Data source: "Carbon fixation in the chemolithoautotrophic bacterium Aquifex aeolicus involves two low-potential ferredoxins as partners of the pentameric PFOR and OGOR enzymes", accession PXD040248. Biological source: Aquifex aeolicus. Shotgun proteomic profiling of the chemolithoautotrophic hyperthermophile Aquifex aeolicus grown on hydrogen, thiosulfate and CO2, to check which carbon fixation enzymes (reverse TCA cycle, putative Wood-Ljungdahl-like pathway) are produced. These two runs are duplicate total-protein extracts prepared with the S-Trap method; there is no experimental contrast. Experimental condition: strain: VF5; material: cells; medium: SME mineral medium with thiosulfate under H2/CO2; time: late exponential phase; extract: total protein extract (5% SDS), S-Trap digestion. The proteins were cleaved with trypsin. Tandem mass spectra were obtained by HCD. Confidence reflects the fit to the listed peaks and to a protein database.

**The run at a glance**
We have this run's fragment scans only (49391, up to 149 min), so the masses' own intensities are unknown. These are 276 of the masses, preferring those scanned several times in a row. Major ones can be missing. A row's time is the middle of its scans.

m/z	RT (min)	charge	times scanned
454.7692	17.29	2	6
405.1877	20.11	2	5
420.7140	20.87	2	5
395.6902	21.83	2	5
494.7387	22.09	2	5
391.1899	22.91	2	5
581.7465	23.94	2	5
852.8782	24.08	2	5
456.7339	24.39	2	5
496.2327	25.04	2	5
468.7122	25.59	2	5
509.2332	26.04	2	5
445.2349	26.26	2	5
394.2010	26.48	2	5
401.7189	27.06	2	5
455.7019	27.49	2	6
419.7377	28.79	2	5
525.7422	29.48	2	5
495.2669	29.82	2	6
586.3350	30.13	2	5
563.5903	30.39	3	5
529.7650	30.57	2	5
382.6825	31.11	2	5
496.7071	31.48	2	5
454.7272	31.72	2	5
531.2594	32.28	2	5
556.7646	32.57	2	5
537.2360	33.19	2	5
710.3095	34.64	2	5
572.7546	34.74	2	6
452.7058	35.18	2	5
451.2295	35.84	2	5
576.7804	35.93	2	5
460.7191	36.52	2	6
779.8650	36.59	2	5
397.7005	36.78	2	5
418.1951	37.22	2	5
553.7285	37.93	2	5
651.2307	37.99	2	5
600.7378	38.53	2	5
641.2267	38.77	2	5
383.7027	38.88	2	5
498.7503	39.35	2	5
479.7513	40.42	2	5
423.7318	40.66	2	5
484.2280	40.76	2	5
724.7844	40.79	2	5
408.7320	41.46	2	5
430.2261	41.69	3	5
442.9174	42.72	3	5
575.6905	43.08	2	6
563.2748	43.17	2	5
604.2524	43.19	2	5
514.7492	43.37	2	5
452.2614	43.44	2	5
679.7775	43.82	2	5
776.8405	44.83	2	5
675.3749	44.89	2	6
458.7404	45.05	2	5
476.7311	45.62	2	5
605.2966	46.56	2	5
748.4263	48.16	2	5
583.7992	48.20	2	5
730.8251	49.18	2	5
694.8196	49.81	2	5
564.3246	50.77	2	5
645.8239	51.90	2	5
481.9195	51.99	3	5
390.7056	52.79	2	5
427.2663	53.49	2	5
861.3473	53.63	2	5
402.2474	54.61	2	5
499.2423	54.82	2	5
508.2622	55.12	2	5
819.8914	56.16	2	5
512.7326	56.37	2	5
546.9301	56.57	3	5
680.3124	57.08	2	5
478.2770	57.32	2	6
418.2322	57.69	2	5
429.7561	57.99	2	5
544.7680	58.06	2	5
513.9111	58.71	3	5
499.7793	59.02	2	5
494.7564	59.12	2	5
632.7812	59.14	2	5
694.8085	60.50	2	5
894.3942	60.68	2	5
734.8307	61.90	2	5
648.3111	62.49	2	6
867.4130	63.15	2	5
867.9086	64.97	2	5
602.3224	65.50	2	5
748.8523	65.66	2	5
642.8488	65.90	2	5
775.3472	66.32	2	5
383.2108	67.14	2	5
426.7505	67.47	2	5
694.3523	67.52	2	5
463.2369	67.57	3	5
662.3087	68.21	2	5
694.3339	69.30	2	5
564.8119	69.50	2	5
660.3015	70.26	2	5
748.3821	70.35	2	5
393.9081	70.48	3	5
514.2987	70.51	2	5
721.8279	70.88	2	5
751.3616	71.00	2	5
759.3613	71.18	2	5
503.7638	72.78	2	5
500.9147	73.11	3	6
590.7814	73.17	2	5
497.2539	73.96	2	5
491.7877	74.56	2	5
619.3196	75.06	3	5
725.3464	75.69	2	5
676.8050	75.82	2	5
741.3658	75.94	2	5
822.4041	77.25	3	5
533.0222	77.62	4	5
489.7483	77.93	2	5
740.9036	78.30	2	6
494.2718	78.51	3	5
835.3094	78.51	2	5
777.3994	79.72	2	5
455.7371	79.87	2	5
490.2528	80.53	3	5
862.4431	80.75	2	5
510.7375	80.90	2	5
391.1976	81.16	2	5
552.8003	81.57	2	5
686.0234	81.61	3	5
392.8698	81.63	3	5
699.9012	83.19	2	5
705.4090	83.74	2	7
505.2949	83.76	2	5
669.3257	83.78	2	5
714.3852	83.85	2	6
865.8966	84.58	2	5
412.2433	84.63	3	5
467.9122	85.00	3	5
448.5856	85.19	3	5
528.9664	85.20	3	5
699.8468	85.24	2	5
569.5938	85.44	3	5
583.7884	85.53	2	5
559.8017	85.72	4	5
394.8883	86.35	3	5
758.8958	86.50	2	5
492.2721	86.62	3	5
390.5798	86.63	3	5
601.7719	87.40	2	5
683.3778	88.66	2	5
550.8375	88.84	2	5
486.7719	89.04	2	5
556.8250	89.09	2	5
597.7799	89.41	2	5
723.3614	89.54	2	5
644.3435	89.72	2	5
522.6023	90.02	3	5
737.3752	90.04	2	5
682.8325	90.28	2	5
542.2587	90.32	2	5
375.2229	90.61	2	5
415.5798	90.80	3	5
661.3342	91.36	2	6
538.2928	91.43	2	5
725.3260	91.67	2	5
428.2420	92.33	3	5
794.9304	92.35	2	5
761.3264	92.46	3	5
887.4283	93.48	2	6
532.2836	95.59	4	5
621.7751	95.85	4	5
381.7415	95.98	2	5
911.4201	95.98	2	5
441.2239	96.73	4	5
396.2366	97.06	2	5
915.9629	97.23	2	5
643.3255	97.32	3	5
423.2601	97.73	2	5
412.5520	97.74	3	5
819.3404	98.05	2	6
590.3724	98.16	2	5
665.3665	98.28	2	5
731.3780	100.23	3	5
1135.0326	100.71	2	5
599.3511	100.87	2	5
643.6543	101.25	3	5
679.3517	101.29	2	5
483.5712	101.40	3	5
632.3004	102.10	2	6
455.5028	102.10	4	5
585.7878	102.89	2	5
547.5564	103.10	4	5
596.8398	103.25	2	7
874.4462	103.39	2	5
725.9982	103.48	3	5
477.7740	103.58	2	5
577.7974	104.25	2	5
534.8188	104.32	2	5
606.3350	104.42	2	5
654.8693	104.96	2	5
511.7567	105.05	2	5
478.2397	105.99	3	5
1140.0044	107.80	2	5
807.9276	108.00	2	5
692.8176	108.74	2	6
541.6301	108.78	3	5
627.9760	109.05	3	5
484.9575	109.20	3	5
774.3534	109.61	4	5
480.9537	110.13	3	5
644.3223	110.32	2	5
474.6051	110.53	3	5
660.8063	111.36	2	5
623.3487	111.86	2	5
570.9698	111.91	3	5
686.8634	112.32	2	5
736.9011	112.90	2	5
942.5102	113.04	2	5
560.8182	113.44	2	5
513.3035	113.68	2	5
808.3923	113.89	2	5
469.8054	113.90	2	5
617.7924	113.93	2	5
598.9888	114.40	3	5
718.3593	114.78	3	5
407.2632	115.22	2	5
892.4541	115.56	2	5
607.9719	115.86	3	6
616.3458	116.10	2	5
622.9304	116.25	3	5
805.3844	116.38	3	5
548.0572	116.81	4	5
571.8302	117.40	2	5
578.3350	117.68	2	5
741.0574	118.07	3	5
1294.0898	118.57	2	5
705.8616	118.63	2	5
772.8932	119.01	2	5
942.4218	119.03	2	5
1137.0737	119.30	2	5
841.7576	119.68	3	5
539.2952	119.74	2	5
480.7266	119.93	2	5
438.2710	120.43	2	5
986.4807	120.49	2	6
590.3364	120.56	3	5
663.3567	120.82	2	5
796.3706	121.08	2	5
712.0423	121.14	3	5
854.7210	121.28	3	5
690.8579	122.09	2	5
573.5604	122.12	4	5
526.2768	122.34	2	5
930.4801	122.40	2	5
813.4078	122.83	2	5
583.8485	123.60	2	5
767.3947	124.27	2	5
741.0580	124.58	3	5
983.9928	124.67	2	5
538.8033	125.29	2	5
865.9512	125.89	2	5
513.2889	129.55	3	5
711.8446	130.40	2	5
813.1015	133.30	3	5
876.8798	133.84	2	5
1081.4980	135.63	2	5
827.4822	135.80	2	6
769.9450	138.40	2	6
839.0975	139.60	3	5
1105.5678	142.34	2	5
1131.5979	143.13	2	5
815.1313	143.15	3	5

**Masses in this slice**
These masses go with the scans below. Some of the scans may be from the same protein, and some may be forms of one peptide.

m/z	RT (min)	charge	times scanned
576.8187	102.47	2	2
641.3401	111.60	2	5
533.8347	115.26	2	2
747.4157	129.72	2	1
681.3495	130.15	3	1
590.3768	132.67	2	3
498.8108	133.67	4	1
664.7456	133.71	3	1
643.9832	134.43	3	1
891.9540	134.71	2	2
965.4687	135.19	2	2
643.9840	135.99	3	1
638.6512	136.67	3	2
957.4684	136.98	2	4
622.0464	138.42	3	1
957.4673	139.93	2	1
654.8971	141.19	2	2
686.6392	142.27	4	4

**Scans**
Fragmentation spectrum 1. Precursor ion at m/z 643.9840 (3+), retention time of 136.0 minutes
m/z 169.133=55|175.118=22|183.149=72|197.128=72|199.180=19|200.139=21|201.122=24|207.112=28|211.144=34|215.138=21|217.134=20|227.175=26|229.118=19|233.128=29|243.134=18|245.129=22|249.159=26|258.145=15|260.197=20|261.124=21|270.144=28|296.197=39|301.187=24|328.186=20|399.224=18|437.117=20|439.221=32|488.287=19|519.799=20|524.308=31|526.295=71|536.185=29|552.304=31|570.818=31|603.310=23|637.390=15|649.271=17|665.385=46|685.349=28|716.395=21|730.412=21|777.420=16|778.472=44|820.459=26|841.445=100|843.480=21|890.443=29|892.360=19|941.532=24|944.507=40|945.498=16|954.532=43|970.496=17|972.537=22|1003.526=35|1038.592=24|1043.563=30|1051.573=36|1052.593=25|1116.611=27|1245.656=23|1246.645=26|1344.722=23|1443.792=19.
Hits: {"M(ox)EC(cam)VLENPYILIYEK": "99%"}
Protein: Chaperonin GroEL (groEL, O67943)
Peak labels: 665.385 = y5; 778.472 = y6; 439.221 = y3; 552.304 = y4; 536.185 = b4; 1038.592 = y8; 941.532 = y7; 519.799 = y8 2+; 437.117 = b3; 892.360 = b7; 649.271 = b5; 258.145 = y2-H2O

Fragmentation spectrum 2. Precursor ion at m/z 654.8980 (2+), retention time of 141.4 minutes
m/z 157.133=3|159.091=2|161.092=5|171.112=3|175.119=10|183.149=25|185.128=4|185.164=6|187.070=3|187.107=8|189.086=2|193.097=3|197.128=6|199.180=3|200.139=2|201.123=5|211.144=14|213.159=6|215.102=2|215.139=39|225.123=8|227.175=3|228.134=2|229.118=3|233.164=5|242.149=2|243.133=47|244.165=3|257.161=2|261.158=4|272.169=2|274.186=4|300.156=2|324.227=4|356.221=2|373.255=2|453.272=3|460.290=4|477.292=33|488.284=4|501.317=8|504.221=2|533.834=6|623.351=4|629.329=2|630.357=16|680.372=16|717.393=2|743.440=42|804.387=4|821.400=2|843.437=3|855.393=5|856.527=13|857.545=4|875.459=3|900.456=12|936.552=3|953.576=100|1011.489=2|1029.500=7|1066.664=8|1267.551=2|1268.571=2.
Hits: {"ELLPILEQVVR": "99%"}
Protein: Chaperonin GroEL (groEL, O67943)
Peak labels: 953.576 = y8; 243.133 = b2; 743.440 = y6; 215.139 = a2; 477.292 = y8 2+; 183.149 = internal LP-CO; 630.357 = y5; 211.144 = internal LP; 856.527 = y7; 175.119 = y1; 1066.664 = y9; 225.123 = b2-H2O; 501.317 = y4; 533.834 = y9 2+; 274.186 = y2; 324.227 = internal LLP; 199.180 = internal LL-CO; 227.175 = internal LL; 453.272 = b4; 200.139 = internal QV-CO; 373.255 = y3; 228.134 = internal QV; 356.221 = b3; 257.161 = y2-NH3

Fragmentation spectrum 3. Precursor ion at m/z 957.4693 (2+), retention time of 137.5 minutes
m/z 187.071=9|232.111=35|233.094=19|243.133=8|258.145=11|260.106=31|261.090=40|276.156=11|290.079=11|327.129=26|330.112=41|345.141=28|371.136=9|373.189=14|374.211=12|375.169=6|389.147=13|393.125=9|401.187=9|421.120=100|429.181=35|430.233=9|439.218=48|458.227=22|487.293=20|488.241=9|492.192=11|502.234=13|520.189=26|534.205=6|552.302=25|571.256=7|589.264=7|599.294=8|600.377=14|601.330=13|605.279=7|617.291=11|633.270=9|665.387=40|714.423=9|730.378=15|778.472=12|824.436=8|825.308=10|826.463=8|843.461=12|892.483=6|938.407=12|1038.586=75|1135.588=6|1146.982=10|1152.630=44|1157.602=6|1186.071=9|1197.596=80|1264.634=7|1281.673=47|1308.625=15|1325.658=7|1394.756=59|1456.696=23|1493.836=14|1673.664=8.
Against scan 1, this peptide measures about 16.01 Da lighter. The peaks in common include that scan's y3, y4, y5, y6 and y8. Moved by the same mass: that scan's b3 to 421.120, b4 to 520.189, b5 to 633.270.
Hits: {"MEC(cam)VLENPYILIYEK": "99%"}
Protein: Chaperonin GroEL (groEL, O67943)
Peak labels: 421.120 = b3; 1038.586 = y8; 1394.756 = y11; 439.218 = y3; 1281.673 = y10; 1152.630 = y9; 665.387 = y5; 261.090 = b2; 232.111 = internal C(cam)V-CO; 260.106 = internal C(cam)V; 520.189 = b4; 552.302 = y4; 487.293 = internal PYIL; 233.094 = a2; 1493.836 = y12; 600.377 = internal PYILI; 373.189 = internal C(cam)VL; 502.234 = internal EC(cam)VL; 389.147 = internal EC(cam)V; 778.472 = y6; 492.192 = a4; 290.079 = internal EC(cam); 258.145 = y2-H2O; 276.156 = y2; 393.125 = a3; 633.270 = b5; 371.136 = internal EC(cam)V-H2O; 243.133 = internal LE; 1264.634 = y10-NH3; 605.279 = a5; 375.169 = internal NPY

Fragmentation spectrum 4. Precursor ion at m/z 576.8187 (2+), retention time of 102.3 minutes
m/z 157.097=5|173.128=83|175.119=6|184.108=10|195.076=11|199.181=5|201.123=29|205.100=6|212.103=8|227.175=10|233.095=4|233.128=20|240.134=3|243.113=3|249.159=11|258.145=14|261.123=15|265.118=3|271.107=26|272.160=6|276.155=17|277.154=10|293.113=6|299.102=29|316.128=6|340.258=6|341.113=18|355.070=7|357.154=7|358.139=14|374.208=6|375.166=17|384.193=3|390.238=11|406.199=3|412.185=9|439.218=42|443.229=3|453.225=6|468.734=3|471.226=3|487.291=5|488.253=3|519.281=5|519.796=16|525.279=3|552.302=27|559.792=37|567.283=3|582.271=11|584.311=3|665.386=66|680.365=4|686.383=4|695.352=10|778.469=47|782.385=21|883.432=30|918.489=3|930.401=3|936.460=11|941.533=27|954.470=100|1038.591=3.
Against scan 3, the neutral mass is about 761.30 Da lighter. The peaks in common include that scan's y2, y3, y4, y5, y6 and y8.
Hits: {"NPYILIYEK": "99%"}
Protein: Chaperonin GroEL (groEL, O67943)
Peak labels: 665.386 = y5; 778.469 = y6; 439.218 = y3; 941.533 = y7; 552.302 = y4; 276.155 = y2; 375.166 = b3; 519.796 = y8 2+; 358.139 = b3-NH3; 258.145 = y2-H2O; 390.238 = internal YIL; 195.076 = b2-NH3; 184.108 = a2; 212.103 = b2; 357.154 = b3-H2O; 374.208 = internal PYI; 340.258 = internal ILI; 519.281 = internal LIYE; 487.291 = internal PYIL; 406.199 = internal IYE; 584.311 = b5-NH3; 488.253 = b4; 1038.591 = y8; 471.226 = b4-NH3

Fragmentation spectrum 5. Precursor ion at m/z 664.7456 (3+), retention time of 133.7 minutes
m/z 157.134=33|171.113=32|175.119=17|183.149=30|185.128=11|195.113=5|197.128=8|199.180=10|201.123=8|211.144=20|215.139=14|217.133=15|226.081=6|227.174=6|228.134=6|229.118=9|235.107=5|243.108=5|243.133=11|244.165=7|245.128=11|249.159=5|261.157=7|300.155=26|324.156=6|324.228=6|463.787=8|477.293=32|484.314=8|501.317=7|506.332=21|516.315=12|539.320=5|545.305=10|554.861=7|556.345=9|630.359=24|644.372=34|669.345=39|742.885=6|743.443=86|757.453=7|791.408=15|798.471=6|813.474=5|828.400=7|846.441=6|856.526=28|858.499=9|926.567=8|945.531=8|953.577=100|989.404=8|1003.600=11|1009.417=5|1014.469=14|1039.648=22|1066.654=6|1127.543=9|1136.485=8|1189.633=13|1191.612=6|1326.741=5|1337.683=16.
Against scan 2, this peptide measures about 683.43 Da heavier. Shared peaks include that scan's y1, y4, y5, y6, y7, y8, y8 2+ and y9. Shifted by that mass: that scan's b2 to 926.567 (b8 here), b3 to 1039.648 (b9 here).
Hits: {"KITNVKELLPILEQVVR": "99%"}
Protein: Chaperonin GroEL (groEL, O67943)
Peak labels: 953.577 = y8; 743.443 = y6; 477.293 = y8 2+; 856.526 = y7; 630.359 = y5; 1039.648 = b9; 175.119 = y1; 556.345 = b5; 463.787 = b8 2+; 926.567 = b8; 484.314 = internal KELL; 501.317 = y4; 324.228 = internal LLP; 1066.654 = y9; 539.320 = b5-NH3

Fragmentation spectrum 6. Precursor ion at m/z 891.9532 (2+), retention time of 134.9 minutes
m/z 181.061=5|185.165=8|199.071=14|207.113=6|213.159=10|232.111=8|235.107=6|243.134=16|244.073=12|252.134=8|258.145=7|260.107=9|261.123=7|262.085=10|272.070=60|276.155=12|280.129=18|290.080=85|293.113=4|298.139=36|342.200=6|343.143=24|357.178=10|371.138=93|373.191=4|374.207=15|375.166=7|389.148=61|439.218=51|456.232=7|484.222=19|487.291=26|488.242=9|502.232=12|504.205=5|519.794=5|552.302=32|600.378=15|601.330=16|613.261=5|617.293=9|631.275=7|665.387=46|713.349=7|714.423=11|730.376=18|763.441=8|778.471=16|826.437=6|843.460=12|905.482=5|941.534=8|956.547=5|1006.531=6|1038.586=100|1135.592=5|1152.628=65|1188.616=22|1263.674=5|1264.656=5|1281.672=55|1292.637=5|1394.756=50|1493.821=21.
Compared with scan 3, the neutral mass is about 131.03 Da lighter. Recurring here: that scan's y4, y5, y6, y8, y9, y10, y11 and y12. Moved by the same mass: that scan's b3 to 290.080 (b2 here), b4 to 389.148 (b3 here), b5 to 502.232 (b4 here).
Hits: {"EC(cam)VLENPYILIYEK": "99%"}
Protein: Chaperonin GroEL (groEL, O67943)
Peak labels: 1038.586 = y8; 371.138 = b3-H2O; 290.080 = b2; 1152.628 = y9; 389.148 = b3; 272.070 = b2-H2O; 1281.672 = y10; 439.218 = y3; 1394.756 = y11; 665.387 = y5; 552.302 = y4; 487.291 = internal PYIL; 1493.821 = y12; 484.222 = b4-H2O; 243.134 = internal LE; 778.471 = y6; 600.378 = internal PYILI; 374.207 = internal PYI; 502.232 = b4; 276.155 = y2; 213.159 = internal VL; 262.085 = a2; 357.178 = internal LEN; 260.107 = internal C(cam)V; 941.534 = y7; 185.165 = internal VL-CO; 763.441 = internal PYILIY; 232.111 = internal C(cam)V-CO; 631.275 = b5; 261.123 = internal PY; 258.145 = y2-H2O; 375.166 = internal NPY; 342.200 = internal VLE; 613.261 = b5-H2O; 504.205 = internal ENPY; 519.794 = y8 2+; 1135.592 = y9-NH3; 293.113 = internal YE; 373.191 = internal C(cam)VL

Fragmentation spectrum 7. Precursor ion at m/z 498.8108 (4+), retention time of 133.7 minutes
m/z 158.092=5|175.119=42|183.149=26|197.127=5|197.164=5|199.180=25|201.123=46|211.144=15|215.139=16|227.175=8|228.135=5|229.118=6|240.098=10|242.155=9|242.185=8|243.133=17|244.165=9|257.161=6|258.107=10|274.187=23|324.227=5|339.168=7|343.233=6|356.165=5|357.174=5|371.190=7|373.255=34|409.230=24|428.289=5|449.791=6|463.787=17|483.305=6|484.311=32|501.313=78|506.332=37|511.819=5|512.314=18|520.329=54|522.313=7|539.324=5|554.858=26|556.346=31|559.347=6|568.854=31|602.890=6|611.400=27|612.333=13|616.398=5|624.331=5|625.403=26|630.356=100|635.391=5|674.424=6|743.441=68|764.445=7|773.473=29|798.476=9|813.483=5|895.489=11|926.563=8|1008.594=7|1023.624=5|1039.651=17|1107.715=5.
Same neutral mass as scan 5, at another charge and at about the same time. The peaks in common include scan 5's b5, b8, b8 2+, b9, y1, y4, y5 and y6.
Hits: {"KITNVKELLPILEQVVR": "99%"}
Protein: Chaperonin GroEL (groEL, O67943)
Peak labels: 630.356 = y5; 501.313 = y4; 743.441 = y6; 520.329 = b9 2+; 175.119 = y1; 373.255 = y3; 484.311 = internal KELL; 568.854 = b10 2+; 556.346 = b5; 183.149 = internal LP-CO; 625.403 = b11 2+; 199.180 = internal LL-CO; 274.187 = y2; 1039.651 = b9; 463.787 = b8 2+; 243.133 = internal EL; 215.139 = internal IT; 211.144 = internal LP; 258.107 = internal EQ; 240.098 = internal EQ-H2O; 227.175 = internal LL; 242.185 = b2; 926.563 = b8; 339.168 = internal EQV-H2O; 371.190 = internal LEQ; 257.161 = y2-NH3; 343.233 = b3; 483.305 = y4-H2O; 511.819 = b9-NH3 2+; 228.135 = internal QV; 158.092 = y1-NH3; 539.324 = b5-NH3; 324.227 = internal LLP; 813.483 = b7; 357.174 = internal EQV; 197.127 = internal IT-H2O

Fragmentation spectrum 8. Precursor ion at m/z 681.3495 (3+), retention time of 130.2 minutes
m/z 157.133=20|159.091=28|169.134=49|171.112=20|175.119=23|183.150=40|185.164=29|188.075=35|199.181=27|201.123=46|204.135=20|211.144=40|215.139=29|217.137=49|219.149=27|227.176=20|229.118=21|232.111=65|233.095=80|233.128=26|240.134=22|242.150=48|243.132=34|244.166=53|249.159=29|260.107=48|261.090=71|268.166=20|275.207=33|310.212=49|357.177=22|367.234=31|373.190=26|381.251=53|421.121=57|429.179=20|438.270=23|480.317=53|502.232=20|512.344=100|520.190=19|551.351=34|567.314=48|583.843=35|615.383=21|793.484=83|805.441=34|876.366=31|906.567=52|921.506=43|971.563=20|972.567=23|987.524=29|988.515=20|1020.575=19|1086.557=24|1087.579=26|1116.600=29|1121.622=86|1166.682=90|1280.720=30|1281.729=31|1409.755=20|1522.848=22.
Against scan 3, the neutral mass is about 128.10 Da heavier. Shared peaks include that scan's b2, b3 and b4. Moved by the same mass: scan 3's y3 to 567.314 (y4 here), y5 to 793.484 (y6 here), y6 to 906.567 (y7 here), y8 to 1166.682 (y9 here), y9 to 1280.720 (y10 here).
Hits: {"MEC(cam)VLENPYILIYEKK": "99%"}
Protein: Chaperonin GroEL (groEL, O67943)
Peak labels: 1166.682 = y9; 793.484 = y6; 233.095 = a2; 261.090 = b2; 421.121 = b3; 906.567 = y7; 567.314 = y4; 583.843 = y9 2+; 275.207 = y2; 1281.729 = y10 M+1; 876.366 = b7; 1280.720 = y10; 373.190 = internal C(cam)VL; 1522.848 = y12; 357.177 = internal LEN; 502.232 = internal EC(cam)VL; 1409.755 = y11; 520.190 = b4

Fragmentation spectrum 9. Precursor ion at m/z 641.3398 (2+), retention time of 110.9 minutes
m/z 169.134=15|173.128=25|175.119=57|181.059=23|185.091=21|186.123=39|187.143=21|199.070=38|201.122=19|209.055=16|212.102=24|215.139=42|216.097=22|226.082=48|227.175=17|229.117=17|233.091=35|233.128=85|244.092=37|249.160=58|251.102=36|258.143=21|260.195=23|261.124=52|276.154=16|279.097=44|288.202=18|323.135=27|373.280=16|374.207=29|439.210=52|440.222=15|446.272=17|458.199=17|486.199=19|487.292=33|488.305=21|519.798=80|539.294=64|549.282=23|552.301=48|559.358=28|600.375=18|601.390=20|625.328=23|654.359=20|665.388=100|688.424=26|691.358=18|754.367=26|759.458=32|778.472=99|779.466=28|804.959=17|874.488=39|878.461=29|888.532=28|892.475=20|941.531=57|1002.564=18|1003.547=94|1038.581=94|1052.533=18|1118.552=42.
Compared with scan 4, this peptide measures about 129.04 Da heavier. Shared peaks include scan 4's y2, y3, y4, y5, y6, y7, y8 and y8 2+.
Hits: {"ENPYILIYEK": "99%"}
Protein: Chaperonin GroEL (groEL, O67943)
Peak labels: 665.388 = y5; 778.472 = y6; 1038.581 = y8; 519.798 = y8 2+; 941.531 = y7; 439.210 = y3; 226.082 = b2-H2O; 552.301 = y4; 1118.552 = b9-NH3; 244.092 = b2; 487.292 = internal PYIL; 374.207 = internal PYI; 323.135 = b3-H2O; 216.097 = a2; 258.143 = y2-H2O; 486.199 = b4-H2O; 600.375 = internal PYILI; 276.154 = y2

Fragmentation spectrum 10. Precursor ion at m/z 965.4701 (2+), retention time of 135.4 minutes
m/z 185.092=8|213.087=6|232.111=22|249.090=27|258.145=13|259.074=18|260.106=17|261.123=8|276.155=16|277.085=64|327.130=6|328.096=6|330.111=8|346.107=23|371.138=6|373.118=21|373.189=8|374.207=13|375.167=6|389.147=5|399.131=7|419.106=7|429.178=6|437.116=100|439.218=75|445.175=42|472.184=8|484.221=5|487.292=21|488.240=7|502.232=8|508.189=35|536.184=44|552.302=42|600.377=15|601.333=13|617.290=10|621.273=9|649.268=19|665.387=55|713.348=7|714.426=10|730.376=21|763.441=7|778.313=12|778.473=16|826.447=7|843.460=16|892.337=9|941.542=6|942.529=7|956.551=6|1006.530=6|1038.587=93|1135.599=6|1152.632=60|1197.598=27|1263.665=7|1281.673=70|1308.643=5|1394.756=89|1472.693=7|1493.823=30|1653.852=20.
Same neutral mass as scan 1, in a different charge state. Recurring here: that scan's b4, b5, y3, y4, y5, y6, y7 and y8.
Hits: {"M(ox)EC(cam)VLENPYILIYEK": "99%"}
Protein: Chaperonin GroEL (groEL, O67943)
Peak labels: 437.116 = b3; 1038.587 = y8; 1394.756 = y11; 439.218 = y3; 1281.673 = y10; 277.085 = b2; 1152.632 = y9; 665.387 = y5; 536.184 = b4; 552.302 = y4; 508.189 = a4; 1493.823 = y12; 249.090 = a2; 232.111 = internal C(cam)V-CO; 487.292 = internal PYIL; 373.118 = b3-CH4SO; 1653.852 = y13; 649.268 = b5; 259.074 = b2-H2O; 260.106 = internal C(cam)V; 778.473 = y6; 276.155 = y2; 600.377 = internal PYILI; 374.207 = internal PYI; 258.145 = y2-H2O; 778.313 = b6; 621.273 = a5; 373.189 = internal C(cam)VL; 261.123 = internal PY; 502.232 = internal EC(cam)VL; 472.184 = b4-CH4SO; 419.106 = b3-H2O; 1263.665 = y10-H2O; 763.441 = internal PYILIY; 375.167 = internal NPY; 941.542 = y7; 371.138 = internal EC(cam)V-H2O; 1135.599 = y9-NH3; 213.087 = b2-CH4SO; 389.147 = internal EC(cam)V

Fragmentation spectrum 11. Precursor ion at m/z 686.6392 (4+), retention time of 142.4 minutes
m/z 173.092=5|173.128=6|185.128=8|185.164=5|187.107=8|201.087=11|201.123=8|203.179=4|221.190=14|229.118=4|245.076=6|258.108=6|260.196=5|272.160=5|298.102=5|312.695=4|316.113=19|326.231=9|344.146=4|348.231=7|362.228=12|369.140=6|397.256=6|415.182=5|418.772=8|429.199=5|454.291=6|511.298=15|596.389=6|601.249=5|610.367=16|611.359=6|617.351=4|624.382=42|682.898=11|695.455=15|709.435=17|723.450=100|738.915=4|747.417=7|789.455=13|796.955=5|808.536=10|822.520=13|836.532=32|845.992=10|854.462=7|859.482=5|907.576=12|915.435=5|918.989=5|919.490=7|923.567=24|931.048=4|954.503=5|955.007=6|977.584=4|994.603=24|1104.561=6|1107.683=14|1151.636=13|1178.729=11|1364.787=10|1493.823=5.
Hits: {"SGRPLLVIAEDVEGEALATLVVNHIK": "99%"}
Protein: Chaperonin GroEL (groEL, O67943)
Peak labels: 723.450 = b7; 624.382 = b6; 836.532 = b8; 994.603 = y9; 923.567 = y8; 316.113 = internal AED; 709.435 = y6; 610.367 = y5; 511.298 = b5; 695.455 = a7; 1107.683 = y10; 822.520 = y7; 1151.636 = b11; 907.576 = b9; 362.228 = b7 2+; 201.087 = internal AE; 682.898 = y13 2+; 1178.729 = y11; 808.536 = a8; 1364.787 = y13; 201.123 = internal VE-CO; 185.128 = internal IA; 418.772 = b8 2+; 854.462 = y16 2+; 747.417 = y14 2+; 919.490 = y17 2+ M+1; 955.007 = y18 2+ M+1; 454.291 = b9 2+; 245.076 = internal ED; 397.256 = y3; 258.108 = internal GEA; 596.389 = a6; 260.196 = y2; 1493.823 = y14; 796.955 = y15 2+; 298.102 = internal AED-H2O; 429.199 = internal IAED; 918.989 = y17 2+; 415.182 = internal AEDV; 954.503 = y18 2+; 173.092 = internal AT; 344.146 = internal EDV; 229.118 = internal VE; 977.584 = y9-NH3; 312.695 = b6 2+; 738.915 = y14-NH3 2+; 617.351 = b12-NH3 2+

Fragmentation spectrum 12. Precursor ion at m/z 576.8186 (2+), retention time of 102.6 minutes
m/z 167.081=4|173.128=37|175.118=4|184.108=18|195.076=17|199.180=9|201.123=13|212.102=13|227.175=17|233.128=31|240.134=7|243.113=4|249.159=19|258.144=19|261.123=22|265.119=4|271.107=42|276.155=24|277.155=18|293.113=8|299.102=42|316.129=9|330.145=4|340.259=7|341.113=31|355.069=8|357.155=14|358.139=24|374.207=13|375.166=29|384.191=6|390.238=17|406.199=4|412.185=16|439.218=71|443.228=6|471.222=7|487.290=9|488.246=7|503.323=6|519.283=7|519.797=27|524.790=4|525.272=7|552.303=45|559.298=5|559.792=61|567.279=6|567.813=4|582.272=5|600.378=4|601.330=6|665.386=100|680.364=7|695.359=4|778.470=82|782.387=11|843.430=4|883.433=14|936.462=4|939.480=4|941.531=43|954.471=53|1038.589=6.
Same precursor as scan 4 and at about the same time. The peaks in common include scan 4's y2, y3, y4, y5, y6, y7, y8 and y8 2+.
Hits: {"NPYILIYEK": "99%"}
Protein: Chaperonin GroEL (groEL, O67943)
Peak labels: 665.386 = y5; 778.470 = y6; 439.218 = y3; 552.303 = y4; 941.531 = y7; 233.128 = internal PY-CO; 375.166 = b3; 519.797 = y8 2+; 276.155 = y2; 358.139 = b3-NH3; 261.123 = internal PY; 249.159 = internal YI-CO; 258.144 = y2-H2O; 277.155 = internal YI; 184.108 = a2; 390.238 = internal YIL; 227.175 = internal IL; 195.076 = b2-NH3; 357.155 = b3-H2O; 212.102 = b2; 374.207 = internal PYI; 199.180 = internal IL-CO; 487.290 = internal PYIL; 293.113 = internal YE; 340.259 = internal ILI; 488.246 = b4; 471.222 = b4-NH3; 519.283 = internal LIYE; 503.323 = internal YILI; 1038.589 = y8; 601.330 = b5; 406.199 = internal IYE; 600.378 = internal PYILI; 265.119 = internal YE-CO; 567.813 = p-H2O 2+

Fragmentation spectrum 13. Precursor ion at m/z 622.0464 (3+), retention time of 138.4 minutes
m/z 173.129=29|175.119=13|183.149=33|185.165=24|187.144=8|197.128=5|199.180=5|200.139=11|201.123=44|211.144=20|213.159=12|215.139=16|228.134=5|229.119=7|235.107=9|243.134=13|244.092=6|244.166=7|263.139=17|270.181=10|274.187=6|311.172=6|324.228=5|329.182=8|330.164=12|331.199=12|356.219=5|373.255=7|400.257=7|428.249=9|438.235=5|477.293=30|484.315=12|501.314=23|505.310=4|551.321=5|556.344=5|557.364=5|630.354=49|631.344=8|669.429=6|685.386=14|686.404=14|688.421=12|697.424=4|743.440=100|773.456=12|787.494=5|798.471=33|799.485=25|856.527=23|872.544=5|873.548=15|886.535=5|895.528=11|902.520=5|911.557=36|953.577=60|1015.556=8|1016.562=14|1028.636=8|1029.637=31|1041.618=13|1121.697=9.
Against scan 7, this peptide measures about 128.10 Da lighter. Shared peaks include that scan's y1, y2, y3, y4, y5 and y6. Shifted by that mass: scan 7's b3 to 215.139 (b2 here), b5 to 428.249 (b4 here), b7 to 685.386 (b6 here), b8 to 798.471 (b7 here), b9 to 911.557 (b8 here).
Hits: {"ITNVKELLPILEQVVR": "99%"}
Protein: Chaperonin GroEL (groEL, O67943)
Peak labels: 743.440 = y6; 953.577 = y8; 630.354 = y5; 911.557 = b8; 798.471 = b7; 183.149 = internal LP-CO; 477.293 = y8 2+; 856.527 = y7; 501.314 = y4; 211.144 = internal LP; 215.139 = b2; 685.386 = b6; 243.134 = internal EL; 175.119 = y1; 484.315 = internal KELL; 200.139 = internal QV-CO; 428.249 = b4; 1121.697 = b10; 187.144 = a2; 329.182 = b3; 373.255 = y3; 400.257 = a4; 274.187 = y2; 311.172 = b3-H2O; 197.128 = b2-H2O; 228.134 = internal QV; 556.344 = b5; 356.219 = internal ELL; 324.228 = internal LLP
Probable second peptide in the scan: SLEILELISPK, charge 2, m/z 621.37; its peaks: 201.123 = b2; 244.166 = y2; 330.164 = b3; 331.199 = y3; 557.364 = y5; 686.404 = y6; 1041.618 = y9

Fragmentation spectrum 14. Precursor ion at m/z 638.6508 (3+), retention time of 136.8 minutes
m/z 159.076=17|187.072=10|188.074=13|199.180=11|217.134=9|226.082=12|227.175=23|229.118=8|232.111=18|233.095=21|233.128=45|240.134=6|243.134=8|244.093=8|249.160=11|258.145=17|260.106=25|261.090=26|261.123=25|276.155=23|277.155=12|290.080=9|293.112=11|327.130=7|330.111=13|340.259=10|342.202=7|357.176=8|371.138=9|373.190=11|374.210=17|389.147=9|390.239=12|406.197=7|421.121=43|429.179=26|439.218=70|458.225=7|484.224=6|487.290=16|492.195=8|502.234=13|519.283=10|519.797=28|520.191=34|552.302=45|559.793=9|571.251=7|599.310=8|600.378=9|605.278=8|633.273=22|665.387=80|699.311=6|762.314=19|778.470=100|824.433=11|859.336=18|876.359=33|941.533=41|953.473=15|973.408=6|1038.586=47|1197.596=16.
The same neutral mass as scan 3, in a different charge state. Shared peaks include that scan's b4, b5, y2, y3, y4, y5, y6 and y8.
Hits: {"MEC(cam)VLENPYILIYEK": "99%"}
Protein: Chaperonin GroEL (groEL, O67943)
Peak labels: 778.470 = y6; 665.387 = y5; 439.218 = y3; 1038.586 = y8; 233.128 = internal PY-CO; 552.302 = y4; 421.121 = b3; 941.533 = y7; 520.191 = b4; 876.359 = b7; 519.797 = y8 2+; 261.090 = b2; 261.123 = internal PY; 260.106 = internal C(cam)V; 227.175 = internal IL; 276.155 = y2; 633.273 = b5; 233.095 = a2; 762.314 = b6; 859.336 = b7-NH3; 232.111 = internal C(cam)V-CO; 374.210 = internal PYI; 258.145 = y2-H2O; 487.290 = internal PYIL; 502.234 = internal EC(cam)VL; 390.239 = internal YIL; 277.155 = internal YI; 226.082 = internal EN-H2O; 373.190 = internal C(cam)VL; 199.180 = internal IL-CO; 293.112 = internal YE; 249.160 = internal YI-CO; 340.259 = internal ILI; 519.283 = internal LIYE; 371.138 = internal EC(cam)V-H2O; 389.147 = internal EC(cam)V; 600.378 = internal PYILI; 290.080 = internal EC(cam); 492.195 = a4; 243.134 = internal LE; 357.176 = internal LEN; 244.093 = internal EN; 605.278 = a5; 342.202 = internal VLE; 406.197 = internal IYE; 973.408 = b8

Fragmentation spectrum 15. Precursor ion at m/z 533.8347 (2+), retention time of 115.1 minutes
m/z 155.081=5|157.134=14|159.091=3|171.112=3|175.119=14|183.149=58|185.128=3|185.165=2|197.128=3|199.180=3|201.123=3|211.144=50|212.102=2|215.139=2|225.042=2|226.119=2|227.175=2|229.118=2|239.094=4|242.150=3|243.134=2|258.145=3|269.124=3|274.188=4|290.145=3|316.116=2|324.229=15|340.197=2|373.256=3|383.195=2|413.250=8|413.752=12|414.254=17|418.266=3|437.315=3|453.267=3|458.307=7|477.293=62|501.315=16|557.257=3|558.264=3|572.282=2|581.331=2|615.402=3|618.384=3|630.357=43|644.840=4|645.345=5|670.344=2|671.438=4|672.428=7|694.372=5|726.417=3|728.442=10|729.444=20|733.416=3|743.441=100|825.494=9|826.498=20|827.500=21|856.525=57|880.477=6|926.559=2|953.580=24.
Against scan 2, this peptide measures about 242.13 Da lighter. Shared peaks include that scan's y2, y3, y4, y5, y6, y7, y8 and y8 2+. Moved by the same mass: that scan's b4 to 211.144 (b2 here).
Hits: {"LPILEQVVR": "99%"}
Protein: Chaperonin GroEL (groEL, O67943)
Peak labels: 743.441 = y6; 477.293 = y8 2+; 183.149 = a2; 856.525 = y7; 211.144 = b2; 630.357 = y5; 953.580 = y8; 501.315 = y4; 324.229 = b3; 175.119 = y1; 274.188 = y2; 373.256 = y3; 199.180 = internal IL-CO; 437.315 = b4; 726.417 = y6-NH3; 215.139 = internal LE-CO; 227.175 = internal IL; 581.331 = internal PILEQ; 243.134 = internal LE

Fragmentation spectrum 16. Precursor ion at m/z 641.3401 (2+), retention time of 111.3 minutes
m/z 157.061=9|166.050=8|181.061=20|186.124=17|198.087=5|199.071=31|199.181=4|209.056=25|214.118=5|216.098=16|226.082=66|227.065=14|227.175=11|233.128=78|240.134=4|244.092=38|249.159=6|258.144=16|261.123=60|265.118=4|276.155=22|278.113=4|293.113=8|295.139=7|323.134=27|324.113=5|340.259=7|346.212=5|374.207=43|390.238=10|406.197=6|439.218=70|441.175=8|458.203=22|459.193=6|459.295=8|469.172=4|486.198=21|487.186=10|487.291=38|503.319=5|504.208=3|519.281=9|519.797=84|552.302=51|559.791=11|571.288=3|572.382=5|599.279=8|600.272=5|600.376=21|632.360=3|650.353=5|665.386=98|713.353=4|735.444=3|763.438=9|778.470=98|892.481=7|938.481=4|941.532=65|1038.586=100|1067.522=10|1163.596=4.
The same precursor as scan 9 and at about the same time. Recurring here: that scan's y2, y3, y4, y5, y6, y7, y8 and y8 2+.
Hits: {"ENPYILIYEK": "99%"}
Protein: Chaperonin GroEL (groEL, O67943)
Peak labels: 1038.586 = y8; 778.470 = y6; 665.386 = y5; 519.797 = y8 2+; 233.128 = internal PY-CO; 439.218 = y3; 226.082 = b2-H2O; 941.532 = y7; 261.123 = internal PY; 552.302 = y4; 374.207 = internal PYI; 487.291 = internal PYIL; 244.092 = b2; 323.134 = b3-H2O; 276.155 = y2; 486.198 = b4-H2O; 600.376 = internal PYILI; 216.098 = a2; 258.144 = y2-H2O; 227.065 = b2-NH3; 227.175 = internal IL; 390.238 = internal YIL; 487.186 = b4-NH3; 519.281 = internal LIYE; 763.438 = internal PYILIY; 599.279 = b5-H2O; 293.113 = internal YE; 340.259 = internal ILI; 406.197 = internal IYE; 600.272 = b5-NH3; 503.319 = internal YILI; 199.181 = internal IL-CO; 265.118 = internal YE-CO; 713.353 = b6-NH3; 504.208 = b4

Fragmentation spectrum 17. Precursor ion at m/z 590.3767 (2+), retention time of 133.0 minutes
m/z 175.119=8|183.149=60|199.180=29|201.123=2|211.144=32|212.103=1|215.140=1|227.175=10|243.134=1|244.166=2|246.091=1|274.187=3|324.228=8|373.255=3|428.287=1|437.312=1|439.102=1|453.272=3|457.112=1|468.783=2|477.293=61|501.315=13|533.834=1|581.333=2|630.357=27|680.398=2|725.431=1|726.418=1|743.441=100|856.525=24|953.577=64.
Against scan 15, this peptide measures about 113.08 Da heavier. Recurring here: scan 15's y2, y3, y4, y5, y6, y7, y8 and y8 2+. Shifted by that mass: scan 15's b2 to 324.228 (b3 here), b3 to 437.312 (b4 here).
Hits: {"LLPILEQVVR": "99%"}
Protein: Chaperonin GroEL (groEL, O67943)
Peak labels: 743.441 = y6; 953.577 = y8; 477.293 = y8 2+; 183.149 = internal LP-CO; 211.144 = internal LP; 199.180 = a2; 630.357 = y5; 856.525 = y7; 501.315 = y4; 227.175 = b2; 324.228 = b3; 175.119 = y1; 453.272 = internal PILE; 373.255 = y3; 274.187 = y2; 680.398 = internal PILEQV; 581.333 = internal PILEQ; 468.783 = y8-NH3 2+; 437.312 = b4; 533.834 = y9 2+; 726.418 = y6-NH3; 243.134 = internal LE; 725.431 = y6-H2O; 215.140 = internal LE-CO

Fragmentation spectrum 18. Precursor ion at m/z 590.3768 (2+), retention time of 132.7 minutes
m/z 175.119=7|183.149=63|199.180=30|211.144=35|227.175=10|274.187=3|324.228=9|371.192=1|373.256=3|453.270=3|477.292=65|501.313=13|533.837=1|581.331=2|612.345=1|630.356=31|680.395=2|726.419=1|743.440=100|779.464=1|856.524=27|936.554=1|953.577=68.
Same precursor as scan 17 and at about the same time. The peaks in common include scan 17's y3, y4, y5, y6, y7, y8, y8 2+ and y9 2+.
Hits: {"LLPILEQVVR": "99%"}
Protein: Chaperonin GroEL (groEL, O67943)
Peak labels: 743.440 = y6; 953.577 = y8; 477.292 = y8 2+; 183.149 = internal LP-CO; 211.144 = internal LP; 630.356 = y5; 199.180 = a2; 856.524 = y7; 501.313 = y4; 227.175 = b2; 324.228 = b3; 175.119 = y1; 274.187 = y2; 373.256 = y3; 453.270 = internal PILE; 680.395 = internal PILEQV; 581.331 = internal PILEQ; 726.419 = y6-NH3; 936.554 = y8-NH3; 612.345 = y5-H2O; 371.192 = internal LEQ; 533.837 = y9 2+

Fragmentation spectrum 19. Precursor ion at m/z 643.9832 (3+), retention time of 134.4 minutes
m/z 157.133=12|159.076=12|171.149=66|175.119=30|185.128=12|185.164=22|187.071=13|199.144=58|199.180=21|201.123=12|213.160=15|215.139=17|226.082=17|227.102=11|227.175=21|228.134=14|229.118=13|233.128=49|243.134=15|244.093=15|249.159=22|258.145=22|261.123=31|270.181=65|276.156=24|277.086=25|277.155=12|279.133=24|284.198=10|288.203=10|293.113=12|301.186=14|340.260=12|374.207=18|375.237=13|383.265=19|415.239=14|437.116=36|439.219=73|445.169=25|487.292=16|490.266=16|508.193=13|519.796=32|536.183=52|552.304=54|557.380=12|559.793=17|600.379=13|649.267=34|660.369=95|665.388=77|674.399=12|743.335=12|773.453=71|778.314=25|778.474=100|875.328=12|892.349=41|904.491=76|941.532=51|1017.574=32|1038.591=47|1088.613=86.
The same neutral mass as scan 10, at another charge. Shared peaks include scan 10's b6, y2, y3, y4, y5, y6, y7 and y8.
Hits: {"M(ox)EC(cam)VLENPYILIYEK": "99%"}
Protein: Chaperonin GroEL (groEL, O67943)
Peak labels: 778.474 = y6; 665.388 = y5; 439.219 = y3; 552.304 = y4; 536.183 = b4; 941.532 = y7; 1038.591 = y8; 892.349 = b7; 437.116 = b3; 649.267 = b5; 519.796 = y8 2+; 778.314 = b6; 277.086 = b2; 276.156 = y2; 258.145 = y2-H2O; 374.207 = internal PYI; 487.292 = internal PYIL; 600.379 = internal PYILI; 508.193 = a4; 340.260 = internal ILI; 875.328 = b7-NH3
Probable second peptide in the scan: VVALMLGLDSIR, charge 2, m/z 643.88; its peaks: 175.119 = y1; 199.144 = b2; 270.181 = b3; 288.203 = y2; 375.237 = y3; 383.265 = b4; 490.266 = y4; 660.369 = y6; 773.453 = y7; 904.491 = y8; 1017.574 = y9; 1088.613 = y10

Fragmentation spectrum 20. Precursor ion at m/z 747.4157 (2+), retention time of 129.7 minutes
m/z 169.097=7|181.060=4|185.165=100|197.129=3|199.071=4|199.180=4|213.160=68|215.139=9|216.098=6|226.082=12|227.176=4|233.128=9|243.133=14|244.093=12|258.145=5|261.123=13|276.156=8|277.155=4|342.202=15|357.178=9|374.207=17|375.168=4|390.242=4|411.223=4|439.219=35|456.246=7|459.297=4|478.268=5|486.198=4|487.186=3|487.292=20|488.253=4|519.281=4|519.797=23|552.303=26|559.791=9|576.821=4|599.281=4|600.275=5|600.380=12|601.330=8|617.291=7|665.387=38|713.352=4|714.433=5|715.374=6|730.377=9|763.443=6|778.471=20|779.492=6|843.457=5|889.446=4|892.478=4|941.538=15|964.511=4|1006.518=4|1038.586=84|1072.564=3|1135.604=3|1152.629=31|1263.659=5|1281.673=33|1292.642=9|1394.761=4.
Relative to scan 16, this peptide measures about 212.15 Da heavier. The peaks in common include scan 16's y2, y3, y4, y5, y6, y7, y8 and y8 2+. Shifted by that mass: scan 16's b2 to 456.246 (b4 here).
Hits: {"VLENPYILIYEK": "99%"}
Protein: Chaperonin GroEL (groEL, O67943)
Peak labels: 185.165 = a2; 1038.586 = y8; 213.160 = b2; 665.387 = y5; 439.219 = y3; 1281.673 = y10; 1152.629 = y9; 552.303 = y4; 519.797 = y8 2+; 778.471 = y6; 487.292 = internal PYIL; 374.207 = internal PYI; 342.202 = b3; 941.538 = y7; 243.133 = internal LE; 261.123 = internal PY; 226.082 = internal EN-H2O; 600.380 = internal PYILI; 244.093 = internal EN; 357.178 = internal LEN; 215.139 = internal LE-CO; 233.128 = internal PY-CO; 276.156 = y2; 456.246 = b4; 763.443 = internal PYILIY; 216.098 = internal EN-CO; 258.145 = y2-H2O; 1263.659 = y10-H2O; 375.168 = internal NPY; 1394.761 = y11; 227.176 = internal IL; 277.155 = internal YI; 488.253 = internal NPYI; 199.180 = internal IL-CO; 576.821 = y9 2+; 390.242 = internal YIL; 519.281 = internal LIYE; 1135.604 = y9-NH3

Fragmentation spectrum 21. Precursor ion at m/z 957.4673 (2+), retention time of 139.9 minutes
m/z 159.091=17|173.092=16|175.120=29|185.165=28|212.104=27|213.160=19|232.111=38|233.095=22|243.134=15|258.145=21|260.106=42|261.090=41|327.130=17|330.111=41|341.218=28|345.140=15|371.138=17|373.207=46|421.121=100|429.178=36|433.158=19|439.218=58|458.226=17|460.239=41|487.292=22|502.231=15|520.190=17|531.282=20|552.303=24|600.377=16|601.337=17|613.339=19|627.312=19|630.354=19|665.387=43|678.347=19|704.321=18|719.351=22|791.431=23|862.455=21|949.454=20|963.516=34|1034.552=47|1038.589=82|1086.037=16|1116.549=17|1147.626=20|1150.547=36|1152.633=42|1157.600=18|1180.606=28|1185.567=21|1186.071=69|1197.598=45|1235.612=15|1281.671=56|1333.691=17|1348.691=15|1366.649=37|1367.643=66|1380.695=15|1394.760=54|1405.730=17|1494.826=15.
Same precursor as scan 3, but 2 min later. Recurring here: that scan's b4, y3, y4, y5, y8, y9, y10 and y11.
Hits: {"MEC(cam)VLENPYILIYEK": "90%"}
Protein: Chaperonin GroEL (groEL, O67943)
Peak labels: 421.121 = b3; 1038.589 = y8; 439.218 = y3; 1281.671 = y10; 1394.760 = y11; 665.387 = y5; 1152.633 = y9; 261.090 = b2; 552.303 = y4; 233.095 = a2; 487.292 = internal PYIL; 258.145 = y2-H2O; 520.190 = b4; 600.377 = internal PYILI; 502.231 = internal EC(cam)VL

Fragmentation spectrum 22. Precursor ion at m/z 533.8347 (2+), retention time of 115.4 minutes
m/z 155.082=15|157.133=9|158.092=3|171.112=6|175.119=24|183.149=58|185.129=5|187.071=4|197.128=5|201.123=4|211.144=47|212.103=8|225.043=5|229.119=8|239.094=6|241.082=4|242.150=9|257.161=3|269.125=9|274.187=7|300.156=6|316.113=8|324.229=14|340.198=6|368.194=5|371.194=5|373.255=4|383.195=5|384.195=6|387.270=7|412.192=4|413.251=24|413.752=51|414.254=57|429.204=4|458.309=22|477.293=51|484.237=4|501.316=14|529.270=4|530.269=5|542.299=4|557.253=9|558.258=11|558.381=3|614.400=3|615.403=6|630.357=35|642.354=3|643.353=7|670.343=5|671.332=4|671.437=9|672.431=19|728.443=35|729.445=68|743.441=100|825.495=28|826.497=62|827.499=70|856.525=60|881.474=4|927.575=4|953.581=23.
Same precursor as scan 15 and at about the same time. Shared peaks include scan 15's y2, y3, y4, y5, y6, y7, y8 and y8 2+.
Hits: {"LPILEQVVR": "99%"}
Protein: Chaperonin GroEL (groEL, O67943)
Peak labels: 743.441 = y6; 856.525 = y7; 183.149 = a2; 477.293 = y8 2+; 211.144 = b2; 630.357 = y5; 175.119 = y1; 953.581 = y8; 501.316 = y4; 324.229 = b3; 274.187 = y2; 371.194 = internal LEQ; 373.255 = y3; 158.092 = y1-NH3; 257.161 = y2-NH3

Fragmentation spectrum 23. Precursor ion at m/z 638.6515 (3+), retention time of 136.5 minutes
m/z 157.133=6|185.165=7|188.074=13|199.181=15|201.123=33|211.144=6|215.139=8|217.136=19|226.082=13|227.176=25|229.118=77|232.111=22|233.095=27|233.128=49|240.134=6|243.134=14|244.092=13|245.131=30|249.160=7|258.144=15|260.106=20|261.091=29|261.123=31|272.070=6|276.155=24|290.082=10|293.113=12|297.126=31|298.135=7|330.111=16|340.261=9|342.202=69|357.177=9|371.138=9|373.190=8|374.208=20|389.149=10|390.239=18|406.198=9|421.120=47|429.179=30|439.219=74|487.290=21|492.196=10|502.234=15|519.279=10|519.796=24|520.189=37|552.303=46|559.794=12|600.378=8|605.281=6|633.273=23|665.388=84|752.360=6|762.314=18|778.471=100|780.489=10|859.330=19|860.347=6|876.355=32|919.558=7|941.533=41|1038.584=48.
The same precursor as scan 14 and at about the same time. Recurring here: that scan's y2, y3, y4, y5, y6, y7, y8 and y8 2+.
Hits: {"MEC(cam)VLENPYILIYEK": "99%"}
Protein: Chaperonin GroEL (groEL, O67943)
Peak labels: 778.471 = y6; 665.388 = y5; 439.219 = y3; 342.202 = internal VLE; 233.128 = internal PY-CO; 1038.584 = y8; 421.120 = b3; 552.303 = y4; 941.533 = y7; 520.189 = b4; 876.355 = b7; 261.123 = internal PY; 261.091 = b2; 233.095 = a2; 227.176 = internal IL; 519.796 = y8 2+; 276.155 = y2; 633.273 = b5; 232.111 = internal C(cam)V-CO; 487.290 = internal PYIL; 260.106 = internal C(cam)V; 374.208 = internal PYI; 859.330 = b7-NH3; 390.239 = internal YIL; 762.314 = b6; 199.181 = internal IL-CO; 502.234 = internal EC(cam)VL; 258.144 = y2-H2O; 243.134 = internal LE; 226.082 = internal EN-H2O; 244.092 = internal EN; 293.113 = internal YE; 519.279 = internal LIYE; 389.149 = internal EC(cam)V; 492.196 = a4; 290.082 = internal EC(cam); 371.138 = internal EC(cam)V-H2O; 406.198 = internal IYE; 357.177 = internal LEN; 340.261 = internal ILI; 373.190 = internal C(cam)VL; 215.139 = internal LE-CO; 600.378 = internal PYILI; 605.281 = a5; 272.070 = internal EC(cam)-H2O

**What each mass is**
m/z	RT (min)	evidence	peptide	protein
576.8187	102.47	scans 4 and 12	NPYILIYEK	groEL
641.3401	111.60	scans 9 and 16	ENPYILIYEK	groEL
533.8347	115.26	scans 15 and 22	LPILEQVVR	groEL
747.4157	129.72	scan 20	VLENPYILIYEK	groEL
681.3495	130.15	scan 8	MEC(cam)VLENPYILIYEKK	groEL
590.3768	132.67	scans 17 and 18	LLPILEQVVR	groEL
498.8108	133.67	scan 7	KITNVKELLPILEQVVR	groEL
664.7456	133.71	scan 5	KITNVKELLPILEQVVR	groEL
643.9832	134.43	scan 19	M(ox)EC(cam)VLENPYILIYEK	groEL
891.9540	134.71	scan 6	EC(cam)VLENPYILIYEK	groEL
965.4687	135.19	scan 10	M(ox)EC(cam)VLENPYILIYEK	groEL
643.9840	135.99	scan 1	M(ox)EC(cam)VLENPYILIYEK	groEL
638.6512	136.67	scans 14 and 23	MEC(cam)VLENPYILIYEK	groEL
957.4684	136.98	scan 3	MEC(cam)VLENPYILIYEK	groEL
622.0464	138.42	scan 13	ITNVKELLPILEQVVR	groEL
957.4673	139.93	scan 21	MEC(cam)VLENPYILIYEK	groEL
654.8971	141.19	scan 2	ELLPILEQVVR	groEL
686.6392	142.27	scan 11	SGRPLLVIAEDVEGEALATLVVNHIK	groEL

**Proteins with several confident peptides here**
- Scans 1, 2, 3, 4, 5, 6, 7, 8, 9, 10, 11, 12, 13, 14, 15, 16, 17, 18, 19, 20, 21, 22 and 23: 12 peptides of Chaperonin GroEL (groEL, O67943). These scans cover residues 211-268 of its 545 residues.